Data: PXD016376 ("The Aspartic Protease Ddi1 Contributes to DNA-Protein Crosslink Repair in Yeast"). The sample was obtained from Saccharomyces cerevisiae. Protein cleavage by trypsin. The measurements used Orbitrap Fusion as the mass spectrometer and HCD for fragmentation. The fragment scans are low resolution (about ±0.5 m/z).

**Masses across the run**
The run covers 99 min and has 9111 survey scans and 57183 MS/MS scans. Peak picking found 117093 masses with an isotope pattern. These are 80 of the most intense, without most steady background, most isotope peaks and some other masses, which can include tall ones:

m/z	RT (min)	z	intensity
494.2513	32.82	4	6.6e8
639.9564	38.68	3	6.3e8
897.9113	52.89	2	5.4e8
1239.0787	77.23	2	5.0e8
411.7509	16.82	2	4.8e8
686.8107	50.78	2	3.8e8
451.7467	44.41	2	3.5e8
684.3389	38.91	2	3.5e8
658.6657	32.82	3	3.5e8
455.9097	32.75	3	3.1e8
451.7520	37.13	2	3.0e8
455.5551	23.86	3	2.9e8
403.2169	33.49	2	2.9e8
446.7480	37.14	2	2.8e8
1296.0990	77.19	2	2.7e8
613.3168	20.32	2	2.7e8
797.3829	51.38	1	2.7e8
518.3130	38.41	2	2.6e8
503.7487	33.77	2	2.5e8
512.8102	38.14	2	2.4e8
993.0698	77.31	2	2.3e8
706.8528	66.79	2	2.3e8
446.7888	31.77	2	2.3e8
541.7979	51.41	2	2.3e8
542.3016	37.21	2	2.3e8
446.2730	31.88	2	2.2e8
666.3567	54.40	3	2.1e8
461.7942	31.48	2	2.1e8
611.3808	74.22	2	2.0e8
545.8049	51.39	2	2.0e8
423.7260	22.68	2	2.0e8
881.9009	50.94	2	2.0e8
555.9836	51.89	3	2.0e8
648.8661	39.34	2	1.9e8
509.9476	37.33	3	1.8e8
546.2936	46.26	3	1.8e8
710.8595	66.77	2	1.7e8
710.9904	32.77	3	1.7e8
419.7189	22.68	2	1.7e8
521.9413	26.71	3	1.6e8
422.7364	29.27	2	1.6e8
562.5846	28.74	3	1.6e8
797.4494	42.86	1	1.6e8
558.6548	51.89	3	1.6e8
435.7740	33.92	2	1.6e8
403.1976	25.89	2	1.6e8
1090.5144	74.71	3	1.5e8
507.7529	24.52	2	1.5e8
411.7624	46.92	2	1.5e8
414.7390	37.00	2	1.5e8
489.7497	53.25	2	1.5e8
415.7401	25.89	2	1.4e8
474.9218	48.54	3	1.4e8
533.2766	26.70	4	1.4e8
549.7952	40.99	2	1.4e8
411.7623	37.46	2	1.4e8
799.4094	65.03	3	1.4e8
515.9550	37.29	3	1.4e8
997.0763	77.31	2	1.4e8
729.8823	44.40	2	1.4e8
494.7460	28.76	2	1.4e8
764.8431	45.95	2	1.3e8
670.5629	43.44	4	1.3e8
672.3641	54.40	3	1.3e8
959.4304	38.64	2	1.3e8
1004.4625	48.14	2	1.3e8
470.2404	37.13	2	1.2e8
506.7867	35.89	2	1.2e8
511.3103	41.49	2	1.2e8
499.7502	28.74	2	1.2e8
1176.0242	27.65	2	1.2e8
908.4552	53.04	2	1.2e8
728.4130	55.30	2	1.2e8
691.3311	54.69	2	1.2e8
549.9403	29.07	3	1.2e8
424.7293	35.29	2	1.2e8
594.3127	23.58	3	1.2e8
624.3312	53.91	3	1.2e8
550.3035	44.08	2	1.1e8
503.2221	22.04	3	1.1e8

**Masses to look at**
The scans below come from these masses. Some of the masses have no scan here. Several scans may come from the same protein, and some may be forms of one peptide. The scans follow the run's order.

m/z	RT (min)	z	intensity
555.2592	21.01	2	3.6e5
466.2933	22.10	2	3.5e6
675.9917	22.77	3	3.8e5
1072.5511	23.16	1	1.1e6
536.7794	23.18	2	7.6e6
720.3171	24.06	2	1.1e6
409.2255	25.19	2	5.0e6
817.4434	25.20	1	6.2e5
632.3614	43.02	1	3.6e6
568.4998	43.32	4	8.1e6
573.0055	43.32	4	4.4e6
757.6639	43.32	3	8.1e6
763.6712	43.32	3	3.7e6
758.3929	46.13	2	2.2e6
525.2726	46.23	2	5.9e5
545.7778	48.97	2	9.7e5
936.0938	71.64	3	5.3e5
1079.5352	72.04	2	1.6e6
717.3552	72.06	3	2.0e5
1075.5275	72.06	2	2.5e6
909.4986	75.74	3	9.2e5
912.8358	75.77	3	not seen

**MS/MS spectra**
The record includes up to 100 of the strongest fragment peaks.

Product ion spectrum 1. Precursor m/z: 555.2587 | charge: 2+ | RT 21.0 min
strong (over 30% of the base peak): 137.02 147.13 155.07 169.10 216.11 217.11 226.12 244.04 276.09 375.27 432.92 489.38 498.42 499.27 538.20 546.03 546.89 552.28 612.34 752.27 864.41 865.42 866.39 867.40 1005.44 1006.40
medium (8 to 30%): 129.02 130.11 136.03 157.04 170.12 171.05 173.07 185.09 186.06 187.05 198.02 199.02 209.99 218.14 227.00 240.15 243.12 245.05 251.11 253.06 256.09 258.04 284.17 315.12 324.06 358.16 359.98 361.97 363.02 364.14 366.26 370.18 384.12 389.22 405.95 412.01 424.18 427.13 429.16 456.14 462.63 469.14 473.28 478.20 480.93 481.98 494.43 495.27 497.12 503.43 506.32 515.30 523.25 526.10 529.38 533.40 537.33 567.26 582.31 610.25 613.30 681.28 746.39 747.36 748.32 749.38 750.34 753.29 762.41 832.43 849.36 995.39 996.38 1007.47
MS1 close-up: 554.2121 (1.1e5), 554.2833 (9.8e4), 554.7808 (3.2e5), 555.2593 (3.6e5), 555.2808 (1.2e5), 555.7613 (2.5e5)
Ion assignments:
| m/z | ion |
|---|---|
| 866.39 | y7 |
| 498.42 | y8^2+ |
| 216.11 | a2 |
| 226.12 | b2-18 |
| 867.40 | y7 iso1 |
| 244.04 | b2 |
| 752.27 | y6 |
| 546.03 | precursor-18^2+ |
| 147.13 | y1 |
| 276.09 | y2 |
| 552.28 | y4 |
| 389.22 | y3 |
| 681.28 | y5 |
| 129.02 | y1-18 |
| 136.03 | imm. Y |
| 753.29 | y6 iso1 |
| 995.39 | y8 |
| 358.16 | b3 |
| 849.36 | y7-17 |
| 429.16 | b4 |
Candidates:
  NENAEYIEK, probability 0.99

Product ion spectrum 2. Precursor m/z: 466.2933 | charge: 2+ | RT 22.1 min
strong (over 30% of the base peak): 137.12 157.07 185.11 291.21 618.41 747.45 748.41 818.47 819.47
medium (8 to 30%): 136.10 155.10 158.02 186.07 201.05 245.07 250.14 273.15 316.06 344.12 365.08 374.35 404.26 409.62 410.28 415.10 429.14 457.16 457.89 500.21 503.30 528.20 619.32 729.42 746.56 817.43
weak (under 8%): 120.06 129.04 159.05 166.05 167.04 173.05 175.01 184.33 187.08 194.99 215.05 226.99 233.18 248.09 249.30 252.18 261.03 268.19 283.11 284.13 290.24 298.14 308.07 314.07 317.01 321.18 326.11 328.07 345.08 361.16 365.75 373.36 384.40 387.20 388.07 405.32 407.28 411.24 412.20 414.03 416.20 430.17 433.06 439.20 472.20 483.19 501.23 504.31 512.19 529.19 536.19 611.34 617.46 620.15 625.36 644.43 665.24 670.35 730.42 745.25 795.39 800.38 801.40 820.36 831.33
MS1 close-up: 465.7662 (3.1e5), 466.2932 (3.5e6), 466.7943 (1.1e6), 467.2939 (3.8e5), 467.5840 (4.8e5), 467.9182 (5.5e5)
Ion assignments:
| m/z | ion |
|---|---|
| 157.07 | a2 |
| 818.47 | y7 |
| 747.45 | y6 |
| 185.11 | b2 |
| 137.12 | y1-18 |
| 819.47 | y7 iso1 |
| 748.41 | y6 iso1 |
| 291.21 | y2 |
| 618.41 | y5 |
| 503.30 | y4 |
| 155.10 | y1 |
| 404.26 | y3 |
| 729.42 | y6-18 |
| 429.14 | b4 |
| 457.16 | precursor-18^2+ |
| 273.15 | y2-18 |
| 500.21 | a5 |
| 374.35 | y6^2+ |
| 528.20 | b5 |
| 619.32 | y5 iso1 |
| 314.07 | b3 |
| 430.17 | b4 iso1 |
| 405.32 | y3 iso1 |
| 504.31 | y4 iso1 |
Candidates:
  LAEDVLK(+8.01)K(+8.01), probability 0.99

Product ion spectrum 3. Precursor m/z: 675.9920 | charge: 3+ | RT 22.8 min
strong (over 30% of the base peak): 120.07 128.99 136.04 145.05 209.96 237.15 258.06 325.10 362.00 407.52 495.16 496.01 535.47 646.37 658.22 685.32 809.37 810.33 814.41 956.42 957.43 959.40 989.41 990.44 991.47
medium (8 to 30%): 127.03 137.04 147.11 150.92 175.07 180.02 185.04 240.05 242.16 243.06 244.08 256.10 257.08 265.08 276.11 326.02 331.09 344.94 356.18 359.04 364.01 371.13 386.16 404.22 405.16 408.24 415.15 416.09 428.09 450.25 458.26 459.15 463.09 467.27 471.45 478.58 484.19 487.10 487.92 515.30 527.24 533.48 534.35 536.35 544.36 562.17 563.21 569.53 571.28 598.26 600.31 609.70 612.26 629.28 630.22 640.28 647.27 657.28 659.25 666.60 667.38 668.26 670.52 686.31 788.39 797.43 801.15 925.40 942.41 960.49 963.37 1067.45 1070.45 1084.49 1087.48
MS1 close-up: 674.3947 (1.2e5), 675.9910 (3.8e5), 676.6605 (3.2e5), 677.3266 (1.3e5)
Ion assignments:
| m/z | ion |
|---|---|
| 809.37 | y6 |
| 956.42 | y7 |
| 646.37 | y5 |
| 120.07 | imm. F |
| 136.04 | imm. Y |
| 957.43 | y7 iso1 |
| 810.33 | y6 iso1 |
| 814.41 | b7 |
| 685.32 | b6 |
| 942.41 | b8 |
| 1070.45 | b9 |
| 147.11 | y1 |
| 242.16 | b2 |
| 1084.49 | y8 |
| 484.19 | b4 |
| 356.18 | b3 |
| 467.27 | b4-17 |
| 647.27 | y5 iso1 |
| 571.28 | b5 |
| 667.38 | b6-18 |
| 686.31 | b6 iso1 |
| 276.11 | y2 |
| 386.16 | y3-18 |
| 629.28 | y5-17 |
| 404.22 | y3 |
Candidates:
  KLNQSNEQQFYNQQEK, probability 0.99

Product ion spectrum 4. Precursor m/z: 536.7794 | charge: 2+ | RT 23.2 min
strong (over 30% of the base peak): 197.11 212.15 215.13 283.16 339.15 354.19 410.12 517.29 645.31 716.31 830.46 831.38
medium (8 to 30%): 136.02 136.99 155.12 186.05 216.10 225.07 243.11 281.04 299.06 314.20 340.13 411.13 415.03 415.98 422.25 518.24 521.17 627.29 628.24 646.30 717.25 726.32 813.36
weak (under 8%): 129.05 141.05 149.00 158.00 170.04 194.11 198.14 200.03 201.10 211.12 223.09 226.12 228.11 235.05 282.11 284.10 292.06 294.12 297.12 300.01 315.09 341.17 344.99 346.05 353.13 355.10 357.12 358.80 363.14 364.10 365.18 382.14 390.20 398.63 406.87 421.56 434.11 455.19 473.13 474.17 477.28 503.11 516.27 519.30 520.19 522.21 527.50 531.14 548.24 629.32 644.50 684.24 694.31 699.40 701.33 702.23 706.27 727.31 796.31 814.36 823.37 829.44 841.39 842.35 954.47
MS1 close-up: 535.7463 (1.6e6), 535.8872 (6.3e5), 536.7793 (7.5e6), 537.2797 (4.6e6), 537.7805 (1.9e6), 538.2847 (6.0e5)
Ion assignments:
| m/z | ion |
|---|---|
| 215.13 | a2 |
| 339.15 | b3-18 |
| 517.29 | y5 |
| 830.46 | y8 |
| 283.16 | y3 |
| 354.19 | y4 |
| 212.15 | y2 |
| 716.31 | y7 |
| 410.12 | b4-18 |
| 645.31 | y6 |
| 831.38 | y8 iso1 |
| 225.07 | b2-18 |
| 628.24 | y6-17 |
| 243.11 | b2 |
| 717.25 | y7 iso1 |
| 518.24 | y5 iso1 |
| 136.02 | imm. Y |
| 646.30 | y6 iso1 |
| 627.29 | y6-18 |
| 415.98 | y8^2+ |
| 813.36 | y8-17 |
| 155.12 | y1 |
| 194.11 | y2-18 |
| 629.32 | y6-17 iso1 |
| 701.33 | b6-18 |
| 357.12 | b3 |
| 355.10 | y4 iso1 |
| 814.36 | y8-17 iso1 |
Candidates:
  ELNAQYAAGK(+8.01), probability 0.99

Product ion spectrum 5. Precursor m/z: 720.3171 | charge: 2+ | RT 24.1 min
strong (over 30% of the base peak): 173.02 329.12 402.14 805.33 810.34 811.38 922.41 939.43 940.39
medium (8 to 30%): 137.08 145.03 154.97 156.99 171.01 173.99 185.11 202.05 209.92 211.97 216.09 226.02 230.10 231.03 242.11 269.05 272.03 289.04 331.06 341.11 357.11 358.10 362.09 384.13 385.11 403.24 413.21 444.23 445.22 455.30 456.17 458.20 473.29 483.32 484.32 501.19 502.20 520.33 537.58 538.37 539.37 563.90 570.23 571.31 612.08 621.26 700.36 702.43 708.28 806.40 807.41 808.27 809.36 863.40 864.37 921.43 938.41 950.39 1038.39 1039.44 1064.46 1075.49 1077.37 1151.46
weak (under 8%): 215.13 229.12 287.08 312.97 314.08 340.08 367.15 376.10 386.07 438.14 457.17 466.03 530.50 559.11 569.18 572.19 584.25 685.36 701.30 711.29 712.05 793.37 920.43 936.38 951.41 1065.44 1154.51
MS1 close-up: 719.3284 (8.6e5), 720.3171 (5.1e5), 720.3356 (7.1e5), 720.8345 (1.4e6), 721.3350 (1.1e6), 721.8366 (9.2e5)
Ion assignments:
| m/z | ion |
|---|---|
| 329.12 | y3 |
| 202.05 | b2 |
| 242.11 | y2 |
| 950.39 | y8 |
| 700.36 | y6 |
| 458.20 | y4 |
| 571.31 | y5 |
| 863.40 | y7 |
| 289.04 | b3 |
| 1064.46 | y9 |
| 185.11 | y1 |
| 864.37 | y7 iso1 |
| 1151.46 | y10 |
| 272.03 | b3-17 |
| 701.30 | y6 iso1 |
| 559.11 | b6-18 |
| 711.29 | precursor-18^2+ |
| 1065.44 | y9 iso1 |
| 572.19 | y5 iso1 |
| 951.41 | y8 iso1 |
| 376.10 | b4 |
Candidates:
  SNSSNSYELESGR(+10.01), probability 0.99

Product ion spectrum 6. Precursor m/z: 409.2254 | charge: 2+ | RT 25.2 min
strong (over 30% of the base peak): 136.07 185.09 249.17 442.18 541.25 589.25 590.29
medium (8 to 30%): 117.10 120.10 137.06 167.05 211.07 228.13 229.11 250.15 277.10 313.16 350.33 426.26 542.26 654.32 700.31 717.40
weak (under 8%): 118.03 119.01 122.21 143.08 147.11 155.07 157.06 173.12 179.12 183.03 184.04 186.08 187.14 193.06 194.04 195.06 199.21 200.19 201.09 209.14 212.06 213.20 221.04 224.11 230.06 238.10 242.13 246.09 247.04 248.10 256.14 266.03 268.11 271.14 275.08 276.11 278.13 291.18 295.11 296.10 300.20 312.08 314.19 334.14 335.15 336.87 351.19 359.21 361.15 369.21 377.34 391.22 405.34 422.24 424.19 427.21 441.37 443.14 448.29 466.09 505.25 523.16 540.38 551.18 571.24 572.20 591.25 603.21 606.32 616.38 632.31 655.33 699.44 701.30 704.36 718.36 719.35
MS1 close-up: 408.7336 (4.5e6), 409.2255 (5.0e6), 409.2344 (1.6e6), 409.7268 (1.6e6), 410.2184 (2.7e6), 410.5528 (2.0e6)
Ion assignments:
| m/z | ion |
|---|---|
| 541.25 | y5 |
| 249.17 | a2 |
| 185.09 | y1 |
| 442.18 | y4 |
| 313.16 | y3 |
| 654.32 | y6 |
| 542.26 | y5 iso1 |
| 277.10 | b2 |
| 167.05 | y1-18 |
| 295.11 | y3-18 |
| 655.33 | y6 iso1 |
| 424.19 | y4-18 |
| 242.13 | y2 |
| 443.14 | y4 iso1 |
| 224.11 | y2-18 |
| 505.25 | b4 |
Candidates:
  YLVEAGR(+10.01), probability 0.99

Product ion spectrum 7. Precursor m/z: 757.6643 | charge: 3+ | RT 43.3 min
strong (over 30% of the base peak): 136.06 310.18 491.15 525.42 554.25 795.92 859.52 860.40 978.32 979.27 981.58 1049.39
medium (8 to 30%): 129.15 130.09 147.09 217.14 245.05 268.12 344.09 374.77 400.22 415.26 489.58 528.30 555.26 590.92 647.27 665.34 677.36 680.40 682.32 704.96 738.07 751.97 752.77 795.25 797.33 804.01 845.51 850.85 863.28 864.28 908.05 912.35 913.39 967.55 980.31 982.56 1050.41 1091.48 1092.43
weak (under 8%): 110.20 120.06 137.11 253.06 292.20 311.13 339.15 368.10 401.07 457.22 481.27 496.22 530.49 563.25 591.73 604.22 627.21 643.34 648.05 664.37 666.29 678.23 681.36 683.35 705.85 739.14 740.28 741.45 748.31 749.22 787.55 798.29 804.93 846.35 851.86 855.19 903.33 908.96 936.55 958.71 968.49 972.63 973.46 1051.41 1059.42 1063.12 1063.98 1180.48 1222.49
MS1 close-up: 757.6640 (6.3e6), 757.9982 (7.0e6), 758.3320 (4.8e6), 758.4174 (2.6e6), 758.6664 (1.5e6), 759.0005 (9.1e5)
Ion assignments:
| m/z | ion |
|---|---|
| 859.52 | b15^2+ |
| 525.42 | y8^2+ |
| 978.32 | b9 |
| 310.18 | y2 |
| 1049.39 | y8 |
| 981.58 | b17^2+ |
| 136.06 | imm. Y |
| 979.27 | b9 iso1 |
| 554.25 | y4 |
| 795.25 | b14^2+ |
| 147.09 | y1 |
| 400.22 | b4 |
| 912.35 | y7 |
| 1091.48 | b10 |
| 751.97 | precursor-18^3+ |
| 738.07 | b13^2+ |
| 129.15 | a1 or y1-18 |
| 1050.41 | y8 iso1 |
| 863.28 | b8 |
| 590.92 | y9^2+ |
| 908.05 | b16^2+ |
| 704.96 | y11^2+ |
| 268.12 | b3-17 |
| 797.33 | y6 |
| 677.36 | b6 |
| 1092.43 | b10 iso1 |
| 913.39 | y7 iso1 |
| 374.77 | b7^2+ |
| 665.34 | y5-17 |
| 647.27 | y10^2+ |
| 680.40 | b12^2+ |
| 555.26 | y4 iso1 |
| 489.58 | b9^2+ |
| 682.32 | y5 |
| 864.28 | b8 iso1 |
| 748.31 | b7 |
| 1063.12 | b18^2+ |
| 457.22 | y3 |
| 563.25 | b5 |
| 936.55 | y15^2+ |
| 664.37 | y5-18 |
| 666.29 | y5-17 iso1 |
| 798.29 | y6 iso1 |
| 1222.49 | b11 |
| 401.07 | b4 iso1 |
| 678.23 | b6 iso1 |
| 292.20 | y2-18 |
| 1180.48 | y9 |
| 120.06 | imm. F |
| 683.35 | y5 iso1 |
| 339.15 | b6^2+ |
| 749.22 | b7 iso1 |
Candidates:
  RGADYNADDLMHDDQPFYK, probability 0.99

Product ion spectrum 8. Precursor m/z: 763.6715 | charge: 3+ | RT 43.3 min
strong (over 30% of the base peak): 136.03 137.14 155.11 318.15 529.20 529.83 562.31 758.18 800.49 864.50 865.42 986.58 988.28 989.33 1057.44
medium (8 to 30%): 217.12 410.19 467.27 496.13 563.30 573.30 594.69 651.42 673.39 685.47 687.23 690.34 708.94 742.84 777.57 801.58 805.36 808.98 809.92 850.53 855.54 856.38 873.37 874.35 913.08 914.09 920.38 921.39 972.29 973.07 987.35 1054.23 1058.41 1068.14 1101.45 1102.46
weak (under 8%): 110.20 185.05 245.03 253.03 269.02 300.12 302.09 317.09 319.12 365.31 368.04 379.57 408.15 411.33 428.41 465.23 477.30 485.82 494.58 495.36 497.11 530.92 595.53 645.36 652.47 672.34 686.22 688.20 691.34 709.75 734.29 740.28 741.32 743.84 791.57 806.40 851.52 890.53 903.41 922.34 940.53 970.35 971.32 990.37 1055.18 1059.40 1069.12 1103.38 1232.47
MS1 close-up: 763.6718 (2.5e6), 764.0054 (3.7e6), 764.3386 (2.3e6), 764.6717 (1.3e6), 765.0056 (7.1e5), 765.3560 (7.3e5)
Ion assignments:
| m/z | ion |
|---|---|
| 864.50 | b15^2+ |
| 988.28 | b9 |
| 800.49 | b14^2+ |
| 136.03 | imm. Y |
| 986.58 | b17^2+ |
| 318.15 | y2 |
| 529.20 | y8^2+ or y13-18^3+ |
| 989.33 | b9 iso1 |
| 155.11 | y1 |
| 562.31 | y4 |
| 1057.44 | y8 |
| 410.19 | b4 |
| 1101.45 | b10 |
| 742.84 | b13^2+ |
| 920.38 | y7 |
| 855.54 | b15-18^2+ |
| 687.23 | b6 |
| 1058.41 | y8 iso1 |
| 873.37 | b8 |
| 913.08 | b16^2+ |
| 921.39 | y7 iso1 |
| 594.69 | y9^2+ |
| 651.42 | y10^2+ |
| 673.39 | y5-17 |
| 708.94 | y11^2+ |
| 685.47 | b12^2+ |
| 1102.46 | b10 iso1 |
| 874.35 | b8 iso1 |
| 805.36 | y6 |
| 1068.14 | b18^2+ |
| 563.30 | y4 iso1 |
| 573.30 | b5 |
| 690.34 | y5 |
| 672.34 | y5-18 |
| 465.23 | y3 |
| 300.12 | y2-18 |
| 740.28 | b7-18 |
| 494.58 | b9^2+ |
| 688.20 | b6 iso1 |
| 940.53 | y15^2+ |
| 806.40 | y6 iso1 |
| 1232.47 | b11 |
| 971.32 | b9-17 |
| 970.35 | b9-18 |
| 691.34 | y5 iso1 |
| 411.33 | b4 iso1 |
Candidates:
  R(+10.01)GADYNADDLMHDDQPFYK(+8.01), probability 0.99

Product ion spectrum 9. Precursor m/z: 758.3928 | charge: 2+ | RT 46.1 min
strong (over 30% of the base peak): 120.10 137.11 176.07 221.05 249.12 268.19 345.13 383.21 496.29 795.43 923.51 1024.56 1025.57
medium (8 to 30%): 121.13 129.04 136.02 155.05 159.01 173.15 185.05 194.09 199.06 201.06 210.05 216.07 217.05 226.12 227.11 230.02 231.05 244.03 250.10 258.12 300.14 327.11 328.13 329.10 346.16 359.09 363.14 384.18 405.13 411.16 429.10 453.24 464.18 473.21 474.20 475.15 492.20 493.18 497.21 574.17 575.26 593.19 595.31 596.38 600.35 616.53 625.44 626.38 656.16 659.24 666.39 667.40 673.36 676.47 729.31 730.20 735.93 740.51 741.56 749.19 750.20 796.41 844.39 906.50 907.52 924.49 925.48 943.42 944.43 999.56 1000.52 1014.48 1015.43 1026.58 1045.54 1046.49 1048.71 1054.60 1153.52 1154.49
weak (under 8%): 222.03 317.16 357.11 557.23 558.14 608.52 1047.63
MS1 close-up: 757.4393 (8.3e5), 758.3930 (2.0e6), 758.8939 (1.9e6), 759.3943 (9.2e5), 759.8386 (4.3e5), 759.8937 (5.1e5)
Ion assignments:
| m/z | ion |
|---|---|
| 221.05 | a2 |
| 496.29 | y4 |
| 268.19 | y2 |
| 1024.56 | y9 |
| 249.12 | b2 |
| 383.21 | y3 |
| 795.43 | y7 |
| 137.11 | y1-18 |
| 345.13 | b3-18 |
| 923.51 | y8 |
| 666.39 | y6 |
| 155.05 | y1 |
| 231.05 | b2-18 |
| 595.31 | y5 |
| 363.14 | b3 |
| 796.41 | y7 iso1 |
| 906.50 | y8-17 |
| 497.21 | y4 iso1 |
| 492.20 | b4 |
| 474.20 | b4-18 |
| 384.18 | y3 iso1 |
| 1153.52 | y10 |
| 907.52 | y8-17 iso1 |
| 464.18 | a4 |
| 1154.49 | y10 iso1 |
| 593.19 | b5 |
Candidates:
  FTNETQEAVLDLK(+8.01), probability 0.99

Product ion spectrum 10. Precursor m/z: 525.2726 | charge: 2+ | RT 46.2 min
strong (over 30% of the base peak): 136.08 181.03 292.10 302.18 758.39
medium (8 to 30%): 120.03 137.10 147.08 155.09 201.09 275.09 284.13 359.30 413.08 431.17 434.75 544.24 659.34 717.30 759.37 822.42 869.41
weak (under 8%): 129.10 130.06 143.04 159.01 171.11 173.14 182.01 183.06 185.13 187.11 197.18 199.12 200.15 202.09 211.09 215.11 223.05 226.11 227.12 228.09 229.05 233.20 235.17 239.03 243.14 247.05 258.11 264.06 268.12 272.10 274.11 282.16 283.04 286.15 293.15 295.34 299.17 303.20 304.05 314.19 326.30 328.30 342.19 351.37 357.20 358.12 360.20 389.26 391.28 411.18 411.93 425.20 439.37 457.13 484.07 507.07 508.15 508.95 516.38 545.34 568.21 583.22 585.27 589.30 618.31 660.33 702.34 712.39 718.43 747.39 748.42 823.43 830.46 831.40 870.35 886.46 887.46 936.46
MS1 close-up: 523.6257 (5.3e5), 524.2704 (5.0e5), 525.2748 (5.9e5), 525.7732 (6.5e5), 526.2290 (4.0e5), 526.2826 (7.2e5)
Ion assignments:
| m/z | ion |
|---|---|
| 758.39 | y6 |
| 292.10 | b2 |
| 302.18 | y2 |
| 759.37 | y6 iso1 |
| 120.03 | imm. F |
| 659.34 | y5 |
| 275.09 | b2-17 |
| 544.24 | y4 |
| 869.41 | y7-17 |
| 155.09 | y1 |
| 434.75 | y7-18^2+ |
| 284.13 | y2-18 |
| 431.17 | y3 |
| 870.35 | y7-17 iso1 |
| 886.46 | y7 |
| 660.33 | y5 iso1 |
| 274.11 | b2-18 |
| 545.34 | y4 iso1 |
| 887.46 | y7 iso1 |
| 264.06 | a2 |
Candidates:
  YQVDIEFK(+8.01), probability 0.99

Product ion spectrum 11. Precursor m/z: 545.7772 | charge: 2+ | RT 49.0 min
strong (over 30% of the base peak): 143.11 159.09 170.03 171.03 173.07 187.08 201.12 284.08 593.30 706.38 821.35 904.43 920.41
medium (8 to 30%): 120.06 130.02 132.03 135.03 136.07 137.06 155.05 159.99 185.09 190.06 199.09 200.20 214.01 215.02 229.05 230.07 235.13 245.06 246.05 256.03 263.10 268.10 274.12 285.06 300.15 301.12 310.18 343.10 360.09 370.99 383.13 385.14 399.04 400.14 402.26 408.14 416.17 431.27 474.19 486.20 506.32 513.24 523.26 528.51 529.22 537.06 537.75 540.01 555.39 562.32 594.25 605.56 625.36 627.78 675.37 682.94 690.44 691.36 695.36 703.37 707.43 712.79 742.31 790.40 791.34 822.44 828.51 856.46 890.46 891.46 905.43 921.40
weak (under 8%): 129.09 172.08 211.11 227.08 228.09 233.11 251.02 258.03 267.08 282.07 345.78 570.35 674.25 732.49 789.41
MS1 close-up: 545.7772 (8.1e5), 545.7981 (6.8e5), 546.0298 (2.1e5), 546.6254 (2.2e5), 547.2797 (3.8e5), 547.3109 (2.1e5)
Ion assignments:
| m/z | ion |
|---|---|
| 284.08 | b2-17 |
| 904.43 | y7 |
| 155.05 | y1 |
| 790.40 | y6 |
| 136.07 | imm. Y |
| 905.43 | y7 iso1 |
| 562.32 | y4 |
| 675.37 | y5 |
| 268.10 | y2 |
| 431.27 | y3 |
| 399.04 | b3-17 |
| 791.34 | y6 iso1 |
| 529.22 | b4 |
| 301.12 | b2 |
| 416.17 | b3 |
| 251.02 | y2-17 |
Candidates:
  WNDIMYIK(+8.01), probability 0.99

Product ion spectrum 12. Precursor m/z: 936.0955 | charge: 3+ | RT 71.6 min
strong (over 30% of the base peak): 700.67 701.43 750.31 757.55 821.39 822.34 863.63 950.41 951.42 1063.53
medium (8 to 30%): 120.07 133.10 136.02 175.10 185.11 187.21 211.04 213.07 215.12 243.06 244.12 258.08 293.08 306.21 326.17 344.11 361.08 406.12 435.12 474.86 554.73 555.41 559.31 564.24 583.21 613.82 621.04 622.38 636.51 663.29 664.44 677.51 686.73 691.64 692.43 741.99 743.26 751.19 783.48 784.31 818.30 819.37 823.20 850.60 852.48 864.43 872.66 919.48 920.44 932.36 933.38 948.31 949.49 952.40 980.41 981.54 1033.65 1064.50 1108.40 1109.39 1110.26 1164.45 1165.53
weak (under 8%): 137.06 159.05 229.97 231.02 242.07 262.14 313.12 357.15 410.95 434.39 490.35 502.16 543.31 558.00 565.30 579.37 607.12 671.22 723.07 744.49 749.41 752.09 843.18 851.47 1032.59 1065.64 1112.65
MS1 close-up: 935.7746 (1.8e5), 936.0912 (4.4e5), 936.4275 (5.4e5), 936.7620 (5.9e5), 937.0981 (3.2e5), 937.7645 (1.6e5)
Ion assignments:
| m/z | ion |
|---|---|
| 950.41 | y8 |
| 821.39 | y7 |
| 951.42 | y8 iso1 |
| 750.31 | y6 |
| 700.67 | b11^2+ |
| 863.63 | b14-18^2+ |
| 1063.53 | y9 |
| 822.34 | y7 iso1 |
| 757.55 | b12^2+ |
| 663.29 | y5 |
| 554.73 | b9^2+ |
| 1108.40 | b9 |
| 136.02 | imm. Y |
| 564.24 | y4 |
| 306.21 | y2 |
| 1164.45 | y10 |
| 435.12 | y3 |
| 636.51 | b10^2+ |
| 980.41 | b8 |
| 751.19 | y6 iso1 |
| 1109.39 | b9 iso1 |
| 175.10 | y1 |
| 872.66 | b14^2+ |
| 1064.50 | y9 iso1 |
| 1165.53 | y10 iso1 |
| 133.10 | a1 |
| 932.36 | y8-18 |
| 258.08 | b2 |
| 664.44 | y5 iso1 |
| 607.12 | b5 |
| 565.30 | y4 iso1 |
| 434.39 | b7^2+ |
Candidates:
  C(+57.02)PPDHPYIQYELETIEASVEEMR, probability 0.99

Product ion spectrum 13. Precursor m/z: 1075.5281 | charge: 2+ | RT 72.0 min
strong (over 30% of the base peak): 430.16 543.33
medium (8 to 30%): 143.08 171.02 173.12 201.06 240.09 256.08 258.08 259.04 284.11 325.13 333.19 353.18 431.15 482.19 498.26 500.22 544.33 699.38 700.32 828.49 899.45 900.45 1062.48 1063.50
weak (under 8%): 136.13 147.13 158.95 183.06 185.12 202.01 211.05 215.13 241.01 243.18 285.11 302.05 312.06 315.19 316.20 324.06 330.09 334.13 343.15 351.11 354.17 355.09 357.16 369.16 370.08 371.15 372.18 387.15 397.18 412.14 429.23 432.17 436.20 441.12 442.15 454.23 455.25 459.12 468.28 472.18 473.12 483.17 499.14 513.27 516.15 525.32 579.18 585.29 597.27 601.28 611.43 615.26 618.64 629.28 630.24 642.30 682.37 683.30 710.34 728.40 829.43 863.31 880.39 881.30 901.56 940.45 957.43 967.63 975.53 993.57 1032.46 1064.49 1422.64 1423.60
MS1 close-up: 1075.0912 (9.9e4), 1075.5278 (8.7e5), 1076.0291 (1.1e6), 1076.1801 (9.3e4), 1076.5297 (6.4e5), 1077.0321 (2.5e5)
Ion assignments:
| m/z | ion |
|---|---|
| 430.16 | y3 |
| 543.33 | y4 |
| 431.15 | y3 iso1 |
| 258.08 | b3 |
| 899.45 | y8 |
| 699.38 | y6 |
| 1062.48 | y9 |
| 240.09 | b3-18 |
| 333.19 | y2 |
| 544.33 | y4 iso1 |
| 900.45 | y8 iso1 |
| 171.02 | b2 |
| 828.49 | y7 |
| 353.18 | b4-18 |
| 143.08 | a2 |
| 482.19 | b5-18 |
| 1063.50 | y9 iso1 |
| 500.22 | b5 |
| 472.18 | a5 |
| 728.40 | b7 |
| 710.34 | b7-18 |
| 316.20 | y2-17 |
| 597.27 | y10^2+ |
| 629.28 | b6 |
| 601.28 | a6 |
| 147.13 | y1 |
| 343.15 | a4 |
| 1422.64 | y12 |
| 642.30 | y5 |
| 957.43 | b9 |
| 525.32 | y4-18 |
| 682.37 | y6-17 |
| 940.45 | b9-17 |
| 315.19 | y2-18 |
| 136.13 | imm. Y |
| 412.14 | y3-18 |
| 158.95 | imm. W |
| 483.17 | b5-18 iso1 |
Candidates:
  GLSLEEVNDMYAEGVLPWK, probability 0.99

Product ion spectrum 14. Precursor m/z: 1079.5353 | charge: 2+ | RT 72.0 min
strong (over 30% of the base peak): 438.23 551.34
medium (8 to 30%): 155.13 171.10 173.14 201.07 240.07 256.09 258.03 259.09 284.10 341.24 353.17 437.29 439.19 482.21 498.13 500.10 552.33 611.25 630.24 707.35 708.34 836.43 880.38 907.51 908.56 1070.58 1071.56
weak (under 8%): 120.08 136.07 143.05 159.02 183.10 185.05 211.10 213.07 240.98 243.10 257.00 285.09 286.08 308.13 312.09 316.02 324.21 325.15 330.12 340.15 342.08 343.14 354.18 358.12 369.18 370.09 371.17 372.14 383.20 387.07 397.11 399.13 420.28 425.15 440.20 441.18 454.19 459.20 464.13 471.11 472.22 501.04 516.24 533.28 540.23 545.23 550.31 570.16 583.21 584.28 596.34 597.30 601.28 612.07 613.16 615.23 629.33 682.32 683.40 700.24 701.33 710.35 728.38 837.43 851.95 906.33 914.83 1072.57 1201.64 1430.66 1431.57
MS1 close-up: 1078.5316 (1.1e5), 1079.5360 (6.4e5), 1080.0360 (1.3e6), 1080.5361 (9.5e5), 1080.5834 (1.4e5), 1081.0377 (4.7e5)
Relative to scan 13, this peptide measures about 8.01 Da heavier. The peaks in common include scan 13's b2, b3, b6 and b7. Shifted by that mass: scan 13's y1 to 155.13, y2 to 341.24, y3 to 438.23, y4 to 551.34, y6 to 707.35.
Ion assignments:
| m/z | ion |
|---|---|
| 438.23 | y3 |
| 551.34 | y4 |
| 258.03 | b3 |
| 439.19 | y3 iso1 |
| 907.51 | y8 |
| 1070.58 | y9 |
| 240.07 | b3-18 |
| 707.35 | y6 |
| 1071.56 | y9 iso1 |
| 171.10 | b2 |
| 341.24 | y2 |
| 482.21 | b5-18 |
| 353.17 | b4-18 |
| 836.43 | y7 |
| 708.34 | y6 iso1 |
| 552.33 | y4 iso1 |
| 908.56 | y8 iso1 |
| 155.13 | y1 |
| 611.25 | b6-18 |
| 472.22 | a5 |
| 143.05 | a2 |
| 343.14 | a4 |
| 728.38 | b7 |
| 629.33 | b6 |
| 420.28 | y3-18 |
| 371.17 | b4 |
| 710.35 | b7-18 |
| 324.21 | y2-17 |
| 136.07 | imm. Y |
| 1430.66 | y12 |
| 533.28 | y4-18 |
| 612.07 | b6-18 iso1 |
| 1201.64 | y10 |
| 1431.57 | y12 iso1 |
| 159.02 | imm. W |
Candidates:
  GLSLEEVNDMYAEGVLPWK(+8.01), probability 0.99

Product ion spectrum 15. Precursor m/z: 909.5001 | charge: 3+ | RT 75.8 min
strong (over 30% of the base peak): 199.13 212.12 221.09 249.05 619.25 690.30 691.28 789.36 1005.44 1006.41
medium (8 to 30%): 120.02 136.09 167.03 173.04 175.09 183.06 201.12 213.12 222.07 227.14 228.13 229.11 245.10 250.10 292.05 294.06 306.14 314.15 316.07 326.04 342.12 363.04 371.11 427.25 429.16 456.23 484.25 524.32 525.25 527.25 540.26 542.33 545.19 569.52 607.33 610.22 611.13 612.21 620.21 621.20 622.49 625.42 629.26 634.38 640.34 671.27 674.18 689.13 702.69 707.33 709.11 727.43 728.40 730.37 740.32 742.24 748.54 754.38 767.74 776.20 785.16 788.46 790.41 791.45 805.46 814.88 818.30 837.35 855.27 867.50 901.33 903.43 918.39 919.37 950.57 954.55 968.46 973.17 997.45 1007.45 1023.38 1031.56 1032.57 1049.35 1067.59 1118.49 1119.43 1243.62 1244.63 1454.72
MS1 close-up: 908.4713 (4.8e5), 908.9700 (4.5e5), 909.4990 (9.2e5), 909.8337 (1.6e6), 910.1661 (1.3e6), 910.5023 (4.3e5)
Ion assignments:
| m/z | ion |
|---|---|
| 619.25 | y5 |
| 1005.44 | y9 |
| 690.30 | y6 |
| 789.36 | y7 |
| 1006.41 | y9 iso1 |
| 199.13 | a2 |
| 691.28 | y6 iso1 |
| 620.21 | y5 iso1 |
| 790.41 | y7 iso1 |
| 1118.49 | y10 |
| 918.39 | y8 |
| 314.15 | b3 |
| 1119.43 | y10 iso1 |
| 901.33 | y8-17 |
| 640.34 | b7 |
| 175.09 | y1 |
| 371.11 | b4 |
| 306.14 | y2 |
| 867.50 | b10 |
| 484.25 | b5 |
| 227.14 | b2 |
| 634.38 | b14^2+ |
| 730.37 | y13^2+ |
| 950.57 | b11-18 |
| 968.46 | b11 |
| 1067.59 | b12 |
| 754.38 | b9 |
| 748.54 | b16^2+ |
Candidates:
  IISGLGVGGITVLSPMLISEVAPSEMR, probability 0.99

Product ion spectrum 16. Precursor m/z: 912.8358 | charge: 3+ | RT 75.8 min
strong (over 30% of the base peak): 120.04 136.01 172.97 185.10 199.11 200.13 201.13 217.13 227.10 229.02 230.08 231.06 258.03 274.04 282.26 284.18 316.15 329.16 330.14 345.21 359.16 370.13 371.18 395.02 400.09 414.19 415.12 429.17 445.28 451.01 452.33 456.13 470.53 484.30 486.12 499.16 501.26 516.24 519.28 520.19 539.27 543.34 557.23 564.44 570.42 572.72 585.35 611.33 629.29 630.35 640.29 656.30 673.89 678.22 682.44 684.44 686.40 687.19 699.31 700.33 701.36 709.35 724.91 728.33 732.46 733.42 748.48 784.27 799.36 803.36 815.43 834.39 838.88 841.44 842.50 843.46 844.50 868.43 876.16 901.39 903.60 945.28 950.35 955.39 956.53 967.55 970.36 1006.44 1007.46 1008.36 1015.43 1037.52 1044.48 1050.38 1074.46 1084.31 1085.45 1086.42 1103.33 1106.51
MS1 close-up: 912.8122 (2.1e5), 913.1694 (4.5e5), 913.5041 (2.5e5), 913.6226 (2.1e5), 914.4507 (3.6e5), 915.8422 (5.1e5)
Against scan 15, the neutral mass is about 10.01 Da heavier. The peaks in common include that scan's b2, b4, b5, b7 and b16^2+. Shifted by that mass: scan 15's y1 to 185.10, y2 to 316.15, y5 to 629.29, y6 to 700.33, y7 to 799.36.
Ion assignments:
| m/z | ion |
|---|---|
| 185.10 | y1 |
| 700.33 | y6 |
| 1015.43 | y9 |
| 629.29 | y5 |
| 199.11 | a2 |
| 701.36 | y6 iso1 |
| 371.18 | b4 |
| 799.36 | y7 |
| 1103.33 | b23^2+ |
| 748.48 | b16^2+ |
| 640.29 | b7 |
| 484.30 | b5 |
| 227.10 | b2 |
| 316.15 | y2 |
| 445.28 | y3 |
Candidates:
  IISGLGVGGITVLSPMLISEVAPSEMR(+10.01), probability 0.99

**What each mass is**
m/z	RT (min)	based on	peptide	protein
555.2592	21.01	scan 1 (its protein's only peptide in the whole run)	NENAEYIEK	RIA1 (rests on one peptide)
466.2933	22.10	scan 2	LAEDVLK(+8.01)K(+8.01)	PSA1
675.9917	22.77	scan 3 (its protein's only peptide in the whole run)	KLNQSNEQQFYNQQEK	SWI4 (rests on one peptide)
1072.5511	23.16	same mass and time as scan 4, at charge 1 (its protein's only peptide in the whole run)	ELNAQYAAGK(+8.01)	CTS1 (rests on one peptide)
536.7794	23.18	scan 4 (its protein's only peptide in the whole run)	ELNAQYAAGK(+8.01)	CTS1 (rests on one peptide)
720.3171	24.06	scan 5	SNSSNSYELESGR(+10.01)	HXT1
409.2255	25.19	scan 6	YLVEAGR(+10.01)	HXT1
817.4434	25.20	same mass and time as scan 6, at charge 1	YLVEAGR(+10.01)	HXT1
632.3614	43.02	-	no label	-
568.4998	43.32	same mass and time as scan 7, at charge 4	RGADYNADDLMHDDQPFYK	HXT1
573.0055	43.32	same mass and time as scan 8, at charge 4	R(+10.01)GADYNADDLMHDDQPFYK(+8.01)	HXT1
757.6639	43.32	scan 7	RGADYNADDLMHDDQPFYK	HXT1
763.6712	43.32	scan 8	R(+10.01)GADYNADDLMHDDQPFYK(+8.01)	HXT1
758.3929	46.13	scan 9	FTNETQEAVLDLK(+8.01)	SEC21
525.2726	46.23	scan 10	YQVDIEFK(+8.01)	OSH7
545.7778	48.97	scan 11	WNDIMYIK(+8.01)	OSH7
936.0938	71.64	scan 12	C(+57.02)PPDHPYIQYELETIEASVEEMR	HXT1
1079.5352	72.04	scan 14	GLSLEEVNDMYAEGVLPWK(+8.01)	HXT1
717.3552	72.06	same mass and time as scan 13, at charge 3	GLSLEEVNDMYAEGVLPWK	HXT1
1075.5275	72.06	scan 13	GLSLEEVNDMYAEGVLPWK	HXT1
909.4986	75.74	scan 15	IISGLGVGGITVLSPMLISEVAPSEMR	HXT1
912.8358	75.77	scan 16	IISGLGVGGITVLSPMLISEVAPSEMR(+10.01)	HXT1

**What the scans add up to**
- Scans 5, 6, 7, 8, 12, 13, 14, 15 and 16: 6 peptides of Low-affinity glucose transporter HXT1 (HXT1, P32465). These scans cover residues 13-25, 175-201, 262-268, 282-304, 518-536 and 546-564 of its 570 residues.
- Scans 10 and 11: 2 peptides of Oxysterol-binding protein homolog 7 (OSH7, P38755). These scans cover residues 247-254 and 285-292 of its 437 residues.